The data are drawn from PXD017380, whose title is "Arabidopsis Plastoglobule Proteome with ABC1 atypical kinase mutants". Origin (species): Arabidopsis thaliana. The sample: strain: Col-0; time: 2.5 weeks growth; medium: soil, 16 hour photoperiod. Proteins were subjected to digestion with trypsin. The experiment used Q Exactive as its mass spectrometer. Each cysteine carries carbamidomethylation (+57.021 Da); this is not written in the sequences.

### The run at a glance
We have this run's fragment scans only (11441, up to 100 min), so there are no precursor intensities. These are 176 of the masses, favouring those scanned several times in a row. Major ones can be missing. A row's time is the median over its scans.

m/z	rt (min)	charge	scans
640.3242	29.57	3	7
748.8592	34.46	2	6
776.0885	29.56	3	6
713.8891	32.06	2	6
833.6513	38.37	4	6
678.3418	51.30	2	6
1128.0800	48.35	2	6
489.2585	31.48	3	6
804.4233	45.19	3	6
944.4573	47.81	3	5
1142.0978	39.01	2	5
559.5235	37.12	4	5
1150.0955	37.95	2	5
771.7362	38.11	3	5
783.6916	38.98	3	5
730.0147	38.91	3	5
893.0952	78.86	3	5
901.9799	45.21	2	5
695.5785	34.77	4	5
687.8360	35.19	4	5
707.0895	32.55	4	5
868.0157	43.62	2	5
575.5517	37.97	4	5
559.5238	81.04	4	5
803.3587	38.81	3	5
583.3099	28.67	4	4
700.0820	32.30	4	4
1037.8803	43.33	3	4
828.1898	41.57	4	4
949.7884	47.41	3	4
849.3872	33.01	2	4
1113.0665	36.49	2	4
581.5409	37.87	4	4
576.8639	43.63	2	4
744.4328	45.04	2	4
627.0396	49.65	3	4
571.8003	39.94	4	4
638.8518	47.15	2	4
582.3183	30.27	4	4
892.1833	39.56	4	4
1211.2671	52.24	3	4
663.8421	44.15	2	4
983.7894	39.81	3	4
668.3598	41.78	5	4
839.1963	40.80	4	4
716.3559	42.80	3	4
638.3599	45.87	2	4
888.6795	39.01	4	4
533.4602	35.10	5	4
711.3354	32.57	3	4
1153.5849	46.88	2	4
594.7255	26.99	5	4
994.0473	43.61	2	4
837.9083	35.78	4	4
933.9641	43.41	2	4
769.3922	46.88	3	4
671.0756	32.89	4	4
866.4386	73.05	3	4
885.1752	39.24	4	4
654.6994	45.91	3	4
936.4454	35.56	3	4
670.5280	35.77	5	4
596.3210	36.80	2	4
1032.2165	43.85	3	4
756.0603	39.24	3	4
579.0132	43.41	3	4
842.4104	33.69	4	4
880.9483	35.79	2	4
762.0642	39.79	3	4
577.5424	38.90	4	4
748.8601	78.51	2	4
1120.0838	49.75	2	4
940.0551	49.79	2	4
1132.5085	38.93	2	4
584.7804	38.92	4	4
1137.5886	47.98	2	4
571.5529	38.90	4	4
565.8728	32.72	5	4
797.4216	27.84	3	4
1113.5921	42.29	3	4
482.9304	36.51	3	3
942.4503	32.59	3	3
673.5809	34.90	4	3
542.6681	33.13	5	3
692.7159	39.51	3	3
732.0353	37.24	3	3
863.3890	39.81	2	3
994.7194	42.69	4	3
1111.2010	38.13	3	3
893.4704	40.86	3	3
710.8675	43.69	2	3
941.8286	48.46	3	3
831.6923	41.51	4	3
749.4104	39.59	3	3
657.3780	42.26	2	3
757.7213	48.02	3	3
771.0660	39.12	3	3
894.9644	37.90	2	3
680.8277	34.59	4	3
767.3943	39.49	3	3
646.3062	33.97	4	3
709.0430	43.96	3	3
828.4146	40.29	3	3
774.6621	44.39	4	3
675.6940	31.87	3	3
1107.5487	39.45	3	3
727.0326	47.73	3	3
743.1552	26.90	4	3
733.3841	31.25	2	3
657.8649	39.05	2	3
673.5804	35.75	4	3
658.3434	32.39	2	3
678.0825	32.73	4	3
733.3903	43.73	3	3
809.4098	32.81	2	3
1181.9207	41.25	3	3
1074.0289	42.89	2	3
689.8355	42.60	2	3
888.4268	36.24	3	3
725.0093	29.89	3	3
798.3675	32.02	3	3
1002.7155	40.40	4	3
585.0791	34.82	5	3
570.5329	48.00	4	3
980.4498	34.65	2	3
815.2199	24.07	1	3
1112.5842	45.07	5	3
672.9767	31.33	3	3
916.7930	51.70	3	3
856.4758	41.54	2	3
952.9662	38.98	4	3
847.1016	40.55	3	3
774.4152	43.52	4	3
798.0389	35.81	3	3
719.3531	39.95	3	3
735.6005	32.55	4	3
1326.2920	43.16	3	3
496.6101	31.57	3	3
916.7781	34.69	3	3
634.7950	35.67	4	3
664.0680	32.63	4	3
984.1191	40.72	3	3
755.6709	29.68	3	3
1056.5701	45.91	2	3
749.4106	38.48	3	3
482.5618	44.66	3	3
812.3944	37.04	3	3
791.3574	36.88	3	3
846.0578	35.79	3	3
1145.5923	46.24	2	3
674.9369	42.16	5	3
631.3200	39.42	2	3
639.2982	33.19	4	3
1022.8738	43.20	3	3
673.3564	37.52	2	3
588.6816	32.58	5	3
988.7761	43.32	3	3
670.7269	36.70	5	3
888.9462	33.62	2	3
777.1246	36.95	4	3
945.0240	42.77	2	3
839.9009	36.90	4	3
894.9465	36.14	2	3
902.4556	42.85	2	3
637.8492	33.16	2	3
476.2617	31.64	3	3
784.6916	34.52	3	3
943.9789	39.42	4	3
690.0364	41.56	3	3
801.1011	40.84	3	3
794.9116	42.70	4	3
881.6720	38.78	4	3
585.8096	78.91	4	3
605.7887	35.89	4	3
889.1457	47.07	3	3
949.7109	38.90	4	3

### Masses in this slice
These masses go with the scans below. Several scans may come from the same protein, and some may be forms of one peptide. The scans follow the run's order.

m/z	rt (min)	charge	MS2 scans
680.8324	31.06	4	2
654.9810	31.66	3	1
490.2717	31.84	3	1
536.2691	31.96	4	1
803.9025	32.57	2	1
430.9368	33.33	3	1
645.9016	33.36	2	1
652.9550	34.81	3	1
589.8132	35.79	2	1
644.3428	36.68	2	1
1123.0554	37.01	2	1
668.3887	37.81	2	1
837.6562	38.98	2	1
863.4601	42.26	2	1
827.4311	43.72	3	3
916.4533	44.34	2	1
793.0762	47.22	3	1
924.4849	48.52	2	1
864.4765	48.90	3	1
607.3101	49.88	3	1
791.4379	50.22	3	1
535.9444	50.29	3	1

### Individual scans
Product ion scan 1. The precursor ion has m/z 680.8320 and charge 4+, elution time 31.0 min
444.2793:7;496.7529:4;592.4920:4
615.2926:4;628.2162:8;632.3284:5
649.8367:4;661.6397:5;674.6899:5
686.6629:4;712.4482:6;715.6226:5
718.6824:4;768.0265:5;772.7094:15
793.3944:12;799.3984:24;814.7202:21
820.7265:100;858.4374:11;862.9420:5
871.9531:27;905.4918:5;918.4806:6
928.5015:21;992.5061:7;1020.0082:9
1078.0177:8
Likeliest peptide: FLGSYDSSDKEKEELSEM(+15.99)GKPVTK (60%)
Fragment annotation: 444.2793 -> y(4), 905.4918 -> y(8), 992.5061 -> y(9), 496.7529 -> y(9) 2+, 772.7094 -> y(20) 3+, 820.7265 -> y(22) 3+

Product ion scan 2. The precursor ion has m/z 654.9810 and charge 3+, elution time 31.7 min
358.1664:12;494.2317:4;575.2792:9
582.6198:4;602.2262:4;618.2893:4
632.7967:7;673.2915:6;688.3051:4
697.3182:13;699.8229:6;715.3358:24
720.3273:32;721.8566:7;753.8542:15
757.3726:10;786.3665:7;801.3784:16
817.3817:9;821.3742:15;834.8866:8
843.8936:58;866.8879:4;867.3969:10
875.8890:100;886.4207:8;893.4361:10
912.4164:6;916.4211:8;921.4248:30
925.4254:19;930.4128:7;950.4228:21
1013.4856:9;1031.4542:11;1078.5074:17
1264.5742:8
Likeliest peptide: LVDELEDAKETPEEM(+15.99)AK (99%)
Fragment annotation: 494.2317 -> y(4), 720.3273 -> y(6), 821.3742 -> y(7), 950.4228 -> y(8), 1078.5074 -> y(9), 575.2792 -> y(10) 2+, 1264.5742 -> y(11), 632.7967 -> y(11) 2+, 697.3182 -> y(12) 2+, 753.8542 -> y(13) 2+, 875.8890 -> y(15) 2+, 925.4254 -> y(16) 2+, 757.3726 -> y(7)-CH4SO, 886.4207 -> y(8)-CH4SO, 688.3051 -> y(12)-H2O 2+, 721.8566 -> y(13)-CH4SO 2+, 843.8936 -> y(15)-CH4SO 2+, 866.8879 -> y(15)-H2O 2+, 916.4211 -> y(16)-H2O 2+, 867.3969 -> b(8)-H2O

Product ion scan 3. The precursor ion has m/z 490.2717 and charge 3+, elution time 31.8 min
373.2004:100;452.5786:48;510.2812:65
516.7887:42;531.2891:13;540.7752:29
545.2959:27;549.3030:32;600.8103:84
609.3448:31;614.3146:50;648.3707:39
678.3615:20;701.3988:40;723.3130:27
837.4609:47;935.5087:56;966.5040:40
Likeliest peptide: IKFNEDLVHPTR (99%)
Fragment annotation: 510.2812 -> y(4), 609.3448 -> y(5), 837.4609 -> y(7), 966.5040 -> y(8), 540.7752 -> y(9) 2+, 614.3146 -> y(10) 2+, 678.3615 -> y(11) 2+, 452.5786 -> y(11) 3+

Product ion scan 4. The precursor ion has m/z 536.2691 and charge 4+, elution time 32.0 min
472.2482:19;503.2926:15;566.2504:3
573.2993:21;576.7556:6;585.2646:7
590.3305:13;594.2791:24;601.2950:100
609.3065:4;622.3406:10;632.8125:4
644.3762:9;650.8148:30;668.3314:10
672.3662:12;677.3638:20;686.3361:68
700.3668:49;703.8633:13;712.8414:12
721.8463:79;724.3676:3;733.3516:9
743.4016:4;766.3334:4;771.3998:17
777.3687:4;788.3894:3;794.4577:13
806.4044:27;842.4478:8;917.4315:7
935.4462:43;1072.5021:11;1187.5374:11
Likeliest peptide: SRVEEVAALDHEESSSLQR (99%)
Fragment annotation: 503.2926 -> y(4), 590.3305 -> y(5), 677.3638 -> y(6), 806.4044 -> y(7), 935.4462 -> y(8), 1072.5021 -> y(9), 1187.5374 -> y(10), 594.2791 -> y(10) 2+, 650.8148 -> y(11) 2+, 686.3361 -> y(12) 2+, 721.8463 -> y(13) 2+, 472.2482 -> b(4), 601.2950 -> b(5), 700.3668 -> b(6), 771.3998 -> b(7), 842.4478 -> b(8), 733.3516 -> b(13) 2+, 573.2993 -> y(5)-NH3, 788.3894 -> y(7)-H2O, 917.4315 -> y(8)-H2O, 585.2646 -> y(10)-H2O 2+, 712.8414 -> y(13)-H2O 2+, 672.3662 -> a(6)

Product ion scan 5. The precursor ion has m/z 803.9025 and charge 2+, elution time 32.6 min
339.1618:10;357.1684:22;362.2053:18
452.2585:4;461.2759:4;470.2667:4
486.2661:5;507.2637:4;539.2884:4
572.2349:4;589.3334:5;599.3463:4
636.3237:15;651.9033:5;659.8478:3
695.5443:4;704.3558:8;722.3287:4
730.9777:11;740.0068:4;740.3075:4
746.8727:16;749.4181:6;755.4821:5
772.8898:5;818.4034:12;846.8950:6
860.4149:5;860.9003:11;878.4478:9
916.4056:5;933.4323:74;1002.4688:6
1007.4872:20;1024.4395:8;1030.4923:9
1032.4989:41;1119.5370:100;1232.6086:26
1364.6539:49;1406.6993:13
Likeliest peptide: SISSLSVN(+0.98)NDQVSQK (95%)
Fragment annotation: 362.2053 -> y(3), 461.2759 -> y(4), 589.3334 -> y(5), 704.3558 -> y(6), 818.4034 -> y(7), 933.4323 -> y(8), 1032.4989 -> y(9), 1119.5370 -> y(10), 1232.6086 -> y(11), 1406.6993 -> y(13), 916.4056 -> y(8)-NH3, 470.2667 -> b(5)-H2O

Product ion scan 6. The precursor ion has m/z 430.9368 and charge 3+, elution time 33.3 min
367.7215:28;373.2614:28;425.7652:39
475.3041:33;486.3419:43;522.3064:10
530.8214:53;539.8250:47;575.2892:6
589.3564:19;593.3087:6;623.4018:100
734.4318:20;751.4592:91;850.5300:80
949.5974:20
Likeliest peptide: LVEVVQHIVVR (99%)
Fragment annotation: 373.2614 -> y(3), 486.3419 -> y(4), 623.4018 -> y(5), 751.4592 -> y(6), 850.5300 -> y(7), 425.7652 -> y(7) 2+, 949.5974 -> y(8), 475.3041 -> y(8) 2+, 539.8250 -> y(9) 2+, 589.3564 -> y(10) 2+, 734.4318 -> y(6)-NH3, 367.7215 -> y(6)-NH3 2+, 530.8214 -> y(9)-H2O 2+

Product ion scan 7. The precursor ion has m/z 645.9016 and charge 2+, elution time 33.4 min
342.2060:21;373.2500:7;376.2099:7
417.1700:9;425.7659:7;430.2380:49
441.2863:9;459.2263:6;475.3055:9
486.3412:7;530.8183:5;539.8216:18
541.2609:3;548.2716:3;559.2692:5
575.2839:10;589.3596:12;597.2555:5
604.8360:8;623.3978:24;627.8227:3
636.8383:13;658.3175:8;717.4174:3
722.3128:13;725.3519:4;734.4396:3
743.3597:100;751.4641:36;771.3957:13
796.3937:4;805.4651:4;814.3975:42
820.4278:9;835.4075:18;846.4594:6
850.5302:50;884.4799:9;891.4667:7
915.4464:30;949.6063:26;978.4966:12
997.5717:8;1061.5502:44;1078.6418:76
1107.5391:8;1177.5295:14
Same neutral mass as scan 6, at another charge and at about the same time. Shared peaks include scan 6's y(5), y(6), y(7), y(7) 2+, y(8), y(8) 2+, y(9) 2+ and y(10) 2+.
Likeliest peptide: LVEVVQHIVVR (99%)
Fragment annotation: 373.2500 -> y(3), 486.3412 -> y(4), 623.3978 -> y(5), 751.4641 -> y(6), 850.5302 -> y(7), 425.7659 -> y(7) 2+, 949.6063 -> y(8), 475.3055 -> y(8) 2+, 1078.6418 -> y(9), 539.8216 -> y(9) 2+, 589.3596 -> y(10) 2+, 342.2060 -> b(3), 805.4651 -> b(7), 734.4396 -> y(6)-NH3, 530.8183 -> y(9)-H2O 2+

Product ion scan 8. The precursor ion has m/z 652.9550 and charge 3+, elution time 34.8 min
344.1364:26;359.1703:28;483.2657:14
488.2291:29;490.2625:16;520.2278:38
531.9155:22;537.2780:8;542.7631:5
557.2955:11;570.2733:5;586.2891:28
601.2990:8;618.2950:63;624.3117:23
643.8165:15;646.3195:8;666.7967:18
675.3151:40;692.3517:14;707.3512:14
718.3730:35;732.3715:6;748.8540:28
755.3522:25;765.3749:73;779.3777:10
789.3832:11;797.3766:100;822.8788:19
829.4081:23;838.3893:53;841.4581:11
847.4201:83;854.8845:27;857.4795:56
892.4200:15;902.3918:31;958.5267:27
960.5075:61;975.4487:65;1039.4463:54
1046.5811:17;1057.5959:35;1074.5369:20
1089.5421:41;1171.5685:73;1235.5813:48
Likeliest peptide: M(+15.99)TDPFNPVHM(+15.99)MSFSGAR (90%); or M(+15.99)TDPFNPVHMM(+15.99)SFSGAR (5%)
Positional isomers that this scan does not fully resolve.
Fragment annotation (best match): 537.2780 -> y(5), 624.3117 -> y(6), 755.3522 -> y(7), 902.3918 -> y(8), 1039.4463 -> y(9), 520.2278 -> y(9) 2+, 1235.5813 -> y(11), 618.2950 -> y(11) 2+, 675.3151 -> y(12) 2+, 748.8540 -> y(13) 2+, 797.3766 -> y(14) 2+, 531.9155 -> y(14) 3+, 854.8845 -> y(15) 2+, 838.3893 -> y(8)-CH4SO, 975.4487 -> y(9)-CH4SO, 488.2291 -> y(9)-CH4SO 2+, 1171.5685 -> y(11)-CH4SO, 586.2891 -> y(11)-CH4SO 2+, 666.7967 -> y(12)-NH3 2+, 765.3749 -> y(14)-CH4SO 2+, 359.1703 -> internal-PFN, 692.3517 -> internal-PFNPVH

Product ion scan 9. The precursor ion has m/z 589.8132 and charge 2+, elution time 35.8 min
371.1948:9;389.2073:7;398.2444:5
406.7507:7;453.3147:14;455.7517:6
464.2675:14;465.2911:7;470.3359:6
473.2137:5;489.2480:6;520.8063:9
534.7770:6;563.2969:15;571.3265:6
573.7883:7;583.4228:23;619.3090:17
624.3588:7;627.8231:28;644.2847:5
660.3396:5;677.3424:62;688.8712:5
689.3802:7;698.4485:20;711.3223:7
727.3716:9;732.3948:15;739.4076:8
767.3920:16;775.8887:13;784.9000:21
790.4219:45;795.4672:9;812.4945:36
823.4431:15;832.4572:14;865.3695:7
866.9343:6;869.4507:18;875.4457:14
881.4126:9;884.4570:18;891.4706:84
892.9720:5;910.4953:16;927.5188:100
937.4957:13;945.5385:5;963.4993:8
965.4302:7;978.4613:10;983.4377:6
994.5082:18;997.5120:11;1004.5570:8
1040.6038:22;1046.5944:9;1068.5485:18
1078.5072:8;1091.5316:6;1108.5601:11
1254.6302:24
Likeliest peptide: unidentified

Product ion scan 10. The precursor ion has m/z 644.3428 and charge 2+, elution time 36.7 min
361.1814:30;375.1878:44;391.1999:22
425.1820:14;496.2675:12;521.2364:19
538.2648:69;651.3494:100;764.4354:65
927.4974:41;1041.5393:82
Likeliest peptide: VFNYILYGNGK (99%)
Fragment annotation: 538.2648 -> y(5), 651.3494 -> y(6), 764.4354 -> y(7), 927.4974 -> y(8), 1041.5393 -> y(9), 521.2364 -> y(5)-NH3, 391.1999 -> internal-NYI, 425.1820 -> internal-FNY

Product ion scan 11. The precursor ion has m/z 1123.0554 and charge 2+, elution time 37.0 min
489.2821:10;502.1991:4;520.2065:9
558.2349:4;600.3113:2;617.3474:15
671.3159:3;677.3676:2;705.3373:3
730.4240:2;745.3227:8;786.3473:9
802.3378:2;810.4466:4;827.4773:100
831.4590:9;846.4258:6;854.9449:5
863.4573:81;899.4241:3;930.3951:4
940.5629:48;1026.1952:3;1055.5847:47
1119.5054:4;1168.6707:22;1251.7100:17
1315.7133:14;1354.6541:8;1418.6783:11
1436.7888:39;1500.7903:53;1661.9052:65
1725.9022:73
Likeliest peptide: GLM(+15.99)SDPQGQM(+15.99)IDLPIQSNLR (99%)
Fragment annotation: 489.2821 -> y(4), 617.3474 -> y(5), 730.4240 -> y(6), 827.4773 -> y(7), 940.5629 -> y(8), 1055.5847 -> y(9), 1168.6707 -> y(10), 1315.7133 -> y(11), 1500.7903 -> y(13), 1725.9022 -> y(15), 863.4573 -> y(15) 2+, 520.2065 -> b(5), 745.3227 -> b(7), 802.3378 -> b(8), 930.3951 -> b(9), 600.3113 -> y(5)-NH3, 810.4466 -> y(7)-NH3, 1251.7100 -> y(11)-CH4SO, 1436.7888 -> y(13)-CH4SO, 1661.9052 -> y(15)-CH4SO, 831.4590 -> y(15)-CH4SO 2+, 854.9449 -> y(15)-NH3 2+, 502.1991 -> b(5)-H2O, 558.2349 -> internal-PQGQM(+15.99)

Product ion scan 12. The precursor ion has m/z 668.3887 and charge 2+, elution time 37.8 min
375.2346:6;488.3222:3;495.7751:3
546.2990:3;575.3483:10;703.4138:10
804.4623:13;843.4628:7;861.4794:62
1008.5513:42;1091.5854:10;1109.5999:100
Likeliest peptide: LITFGTQSISIR (99%)
Fragment annotation: 375.2346 -> y(3), 488.3222 -> y(4), 575.3483 -> y(5), 703.4138 -> y(6), 804.4623 -> y(7), 861.4794 -> y(8), 1008.5513 -> y(9), 1109.5999 -> y(10), 843.4628 -> y(8)-H2O, 495.7751 -> y(9)-H2O 2+, 1091.5854 -> y(10)-H2O, 546.2990 -> y(10)-H2O 2+

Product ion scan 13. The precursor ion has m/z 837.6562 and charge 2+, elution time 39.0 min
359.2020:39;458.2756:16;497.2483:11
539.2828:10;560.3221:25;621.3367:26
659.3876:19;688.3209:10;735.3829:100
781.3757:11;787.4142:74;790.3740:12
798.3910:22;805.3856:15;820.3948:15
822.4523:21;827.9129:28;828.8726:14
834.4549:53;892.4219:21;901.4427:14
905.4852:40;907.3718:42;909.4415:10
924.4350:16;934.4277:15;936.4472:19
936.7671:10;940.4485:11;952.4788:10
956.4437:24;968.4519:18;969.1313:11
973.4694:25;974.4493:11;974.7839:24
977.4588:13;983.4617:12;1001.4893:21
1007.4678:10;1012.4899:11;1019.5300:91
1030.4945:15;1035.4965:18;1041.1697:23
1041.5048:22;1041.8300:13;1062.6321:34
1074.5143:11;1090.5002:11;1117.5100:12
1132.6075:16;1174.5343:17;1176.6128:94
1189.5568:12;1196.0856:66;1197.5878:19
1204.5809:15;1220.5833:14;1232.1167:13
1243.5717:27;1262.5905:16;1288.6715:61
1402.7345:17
Likeliest peptide: no reliable match

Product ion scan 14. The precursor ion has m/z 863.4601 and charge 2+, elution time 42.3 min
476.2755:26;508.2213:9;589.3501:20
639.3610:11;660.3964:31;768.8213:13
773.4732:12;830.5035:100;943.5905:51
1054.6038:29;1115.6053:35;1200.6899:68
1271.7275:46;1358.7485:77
Likeliest peptide: FGYSAEQLGLALSLEK (99%)
Fragment annotation: 476.2755 -> y(4), 589.3501 -> y(5), 660.3964 -> y(6), 773.4732 -> y(7), 830.5035 -> y(8), 943.5905 -> y(9), 1200.6899 -> y(11), 1271.7275 -> y(12), 1358.7485 -> y(13), 1054.6038 -> y(10)-NH3, 508.2213 -> b(5)-H2O

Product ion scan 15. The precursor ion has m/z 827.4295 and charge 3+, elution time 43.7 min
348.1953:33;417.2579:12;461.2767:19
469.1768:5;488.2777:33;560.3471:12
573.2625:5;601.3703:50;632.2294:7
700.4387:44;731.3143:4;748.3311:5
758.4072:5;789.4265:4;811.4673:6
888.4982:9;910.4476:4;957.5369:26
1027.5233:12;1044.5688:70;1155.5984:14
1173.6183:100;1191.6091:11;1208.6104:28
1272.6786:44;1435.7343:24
Likeliest peptide: SFLLVQNDQYVESEQVIAEIR (99%)
Fragment annotation: 488.2777 -> y(4), 601.3703 -> y(5), 700.4387 -> y(6), 957.5369 -> y(8), 1044.5688 -> y(9), 1173.6183 -> y(10), 1272.6786 -> y(11), 1435.7343 -> y(12), 348.1953 -> b(3), 461.2767 -> b(4), 560.3471 -> b(5), 1208.6104 -> b(10), 811.4673 -> y(7)-NH3, 1155.5984 -> y(10)-H2O, 1027.5233 -> b(9)-H2O

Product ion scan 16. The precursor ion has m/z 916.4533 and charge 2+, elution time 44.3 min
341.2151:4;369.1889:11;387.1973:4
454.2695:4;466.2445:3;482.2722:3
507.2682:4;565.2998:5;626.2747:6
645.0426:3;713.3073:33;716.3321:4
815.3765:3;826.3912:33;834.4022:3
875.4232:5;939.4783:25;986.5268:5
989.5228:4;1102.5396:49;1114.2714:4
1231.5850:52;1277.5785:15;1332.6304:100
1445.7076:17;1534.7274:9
Likeliest peptide: EGLSLTEYIISCYGAR (99%)
Fragment annotation: 466.2445 -> y(4), 626.2747 -> y(5), 713.3073 -> y(6), 826.3912 -> y(7), 939.4783 -> y(8), 1102.5396 -> y(9), 1231.5850 -> y(10), 1332.6304 -> y(11), 1445.7076 -> y(12), 875.4232 -> b(8)-H2O

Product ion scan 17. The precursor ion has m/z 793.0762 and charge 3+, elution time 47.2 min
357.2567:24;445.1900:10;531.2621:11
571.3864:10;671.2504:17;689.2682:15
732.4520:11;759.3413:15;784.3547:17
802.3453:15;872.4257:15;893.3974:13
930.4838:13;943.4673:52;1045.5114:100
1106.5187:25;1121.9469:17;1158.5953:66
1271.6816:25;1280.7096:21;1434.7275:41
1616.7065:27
Likeliest peptide: NVAAGMTGGLAYLLDEDDTLLPK (90%)
Fragment annotation: 357.2567 -> y(3), 571.3864 -> y(5), 930.4838 -> y(8), 1045.5114 -> y(9), 1158.5953 -> y(10), 1271.6816 -> y(11), 1434.7275 -> y(12), 759.3413 -> b(9), 872.4257 -> b(10), 943.4673 -> b(11), 1106.5187 -> b(12)

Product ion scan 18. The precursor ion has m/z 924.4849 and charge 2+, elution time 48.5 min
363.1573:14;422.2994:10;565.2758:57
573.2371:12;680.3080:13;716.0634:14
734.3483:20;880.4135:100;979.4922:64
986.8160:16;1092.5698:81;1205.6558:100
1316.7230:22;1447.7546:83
Likeliest peptide: DATLNQLLVSLDGFEGR (90%)
Fragment annotation: 565.2758 -> y(5), 680.3080 -> y(6), 880.4135 -> y(8), 979.4922 -> y(9), 1092.5698 -> y(10), 1205.6558 -> y(11), 1447.7546 -> y(13)

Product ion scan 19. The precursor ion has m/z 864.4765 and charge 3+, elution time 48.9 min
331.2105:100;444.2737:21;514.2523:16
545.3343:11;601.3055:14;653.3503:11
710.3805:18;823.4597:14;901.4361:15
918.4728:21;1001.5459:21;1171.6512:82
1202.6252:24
Likeliest peptide: TLGFQQATATSISLGIDDLLTIPSK picked at isotope +1 (60%)
Fragment annotation: 444.2737 -> y(4), 545.3343 -> y(5), 1001.5459 -> y(9), 1171.6512 -> y(11), 918.4728 -> b(9), 901.4361 -> b(9)-NH3, 1202.6252 -> b(12)-NH3

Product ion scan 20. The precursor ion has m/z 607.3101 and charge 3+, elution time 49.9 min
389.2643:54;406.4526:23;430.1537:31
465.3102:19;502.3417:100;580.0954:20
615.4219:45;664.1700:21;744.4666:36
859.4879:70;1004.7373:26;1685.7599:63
Likeliest peptide: DANEIFGDVDELLTIR (90%)
Fragment annotation: 502.3417 -> y(4), 615.4219 -> y(5), 744.4666 -> y(6), 859.4879 -> y(7), 430.1537 -> b(4)

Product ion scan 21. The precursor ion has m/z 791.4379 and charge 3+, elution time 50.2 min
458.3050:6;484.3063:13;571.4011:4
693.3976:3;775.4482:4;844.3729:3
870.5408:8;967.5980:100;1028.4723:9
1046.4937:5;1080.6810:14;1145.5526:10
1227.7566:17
Likeliest peptide: VLVSEEGMSNVFLPGELIGLLR (90%)
Fragment annotation: 458.3050 -> y(4), 571.4011 -> y(5), 870.5408 -> y(8), 967.5980 -> y(9), 484.3063 -> y(9) 2+, 1080.6810 -> y(10), 1227.7566 -> y(11), 1046.4937 -> b(10), 1145.5526 -> b(11), 1028.4723 -> b(10)-H2O

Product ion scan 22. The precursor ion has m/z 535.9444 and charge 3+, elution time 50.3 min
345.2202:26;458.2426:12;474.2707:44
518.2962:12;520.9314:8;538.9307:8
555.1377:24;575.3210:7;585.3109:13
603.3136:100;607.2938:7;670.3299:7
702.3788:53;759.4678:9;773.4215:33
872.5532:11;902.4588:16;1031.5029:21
Likeliest peptide: SFLGAVEEAVEEIGR (99%)
Fragment annotation: 345.2202 -> y(3), 474.2707 -> y(4), 603.3136 -> y(5), 702.3788 -> y(6), 773.4215 -> y(7), 902.4588 -> y(8), 1031.5029 -> y(9), 575.3210 -> b(6), 458.2426 -> b(5)-H2O

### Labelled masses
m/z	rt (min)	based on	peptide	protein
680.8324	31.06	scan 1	FLGSYDSSDKEKEELSEM(+15.99)GKPVTK (uncertain)	PDP3, if the peptide is right
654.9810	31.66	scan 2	LVDELEDAKETPEEM(+15.99)AK	SPT6
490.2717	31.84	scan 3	IKFNEDLVHPTR	rpoC2
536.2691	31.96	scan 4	SRVEEVAALDHEESSSLQR	PDP3
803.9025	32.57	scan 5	SISSLSVN(+0.98)NDQVSQK	rpoC2
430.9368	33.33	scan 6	LVEVVQHIVVR	rpoC2
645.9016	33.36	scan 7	LVEVVQHIVVR	rpoC2
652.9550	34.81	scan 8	M(+15.99)TDPFNPVHM(+15.99)MSFSGAR (site uncertain)	rpoC2
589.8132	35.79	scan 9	unlabelled	-
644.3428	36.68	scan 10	VFNYILYGNGK	rpoC2
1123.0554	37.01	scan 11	GLM(+15.99)SDPQGQM(+15.99)IDLPIQSNLR	rpoC2
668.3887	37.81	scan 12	LITFGTQSISIR	rpoC2
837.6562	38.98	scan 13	unlabelled	-
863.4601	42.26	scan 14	FGYSAEQLGLALSLEK	SPT6 (or a close relative)
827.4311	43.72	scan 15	SFLLVQNDQYVESEQVIAEIR	rpoC2
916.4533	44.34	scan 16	EGLSLTEYIISCYGAR	rpoC2
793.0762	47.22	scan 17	NVAAGMTGGLAYLLDEDDTLLPK	GLU1
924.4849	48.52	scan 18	DATLNQLLVSLDGFEGR	FTSHI2
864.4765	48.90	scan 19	TLGFQQATATSISLGIDDLLTIPSK picked at isotope +1 (uncertain)	rpoC2, if the peptide is right
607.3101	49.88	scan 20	DANEIFGDVDELLTIR	SPT6
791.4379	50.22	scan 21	VLVSEEGMSNVFLPGELIGLLR	rpoC2
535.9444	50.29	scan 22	SFLGAVEEAVEEIGR	PDP3

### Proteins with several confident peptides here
- Scans 2, 14 and 20: 3 peptides of Transcription elongation factor SPT6 homolog (SPT6, A8MS85). These scans cover residues 216-231 and 488-520 of its 1647 residues. 1 of the peptides could also come from a close relative.
- Scans 3, 5, 6, 7, 8, 10, 11, 12, 15, 16 and 21: 10 peptides of DNA-directed RNA polymerase subunit beta'' (rpoC2, P56764). These scans cover residues 121-137, 151-186, 206-216, 277-288, 362-373, 406-426, 511-525, 810-820 and 1227-1248 of its 1376 residues. Scan 19 may belong here too.
- Scans 4 and 22: 2 peptides of PWWP domain-containing protein 3 (PDP3, Q9FNE4). These scans cover residues 200-214 and 344-362 of its 1008 residues. Scan 1 may belong here too.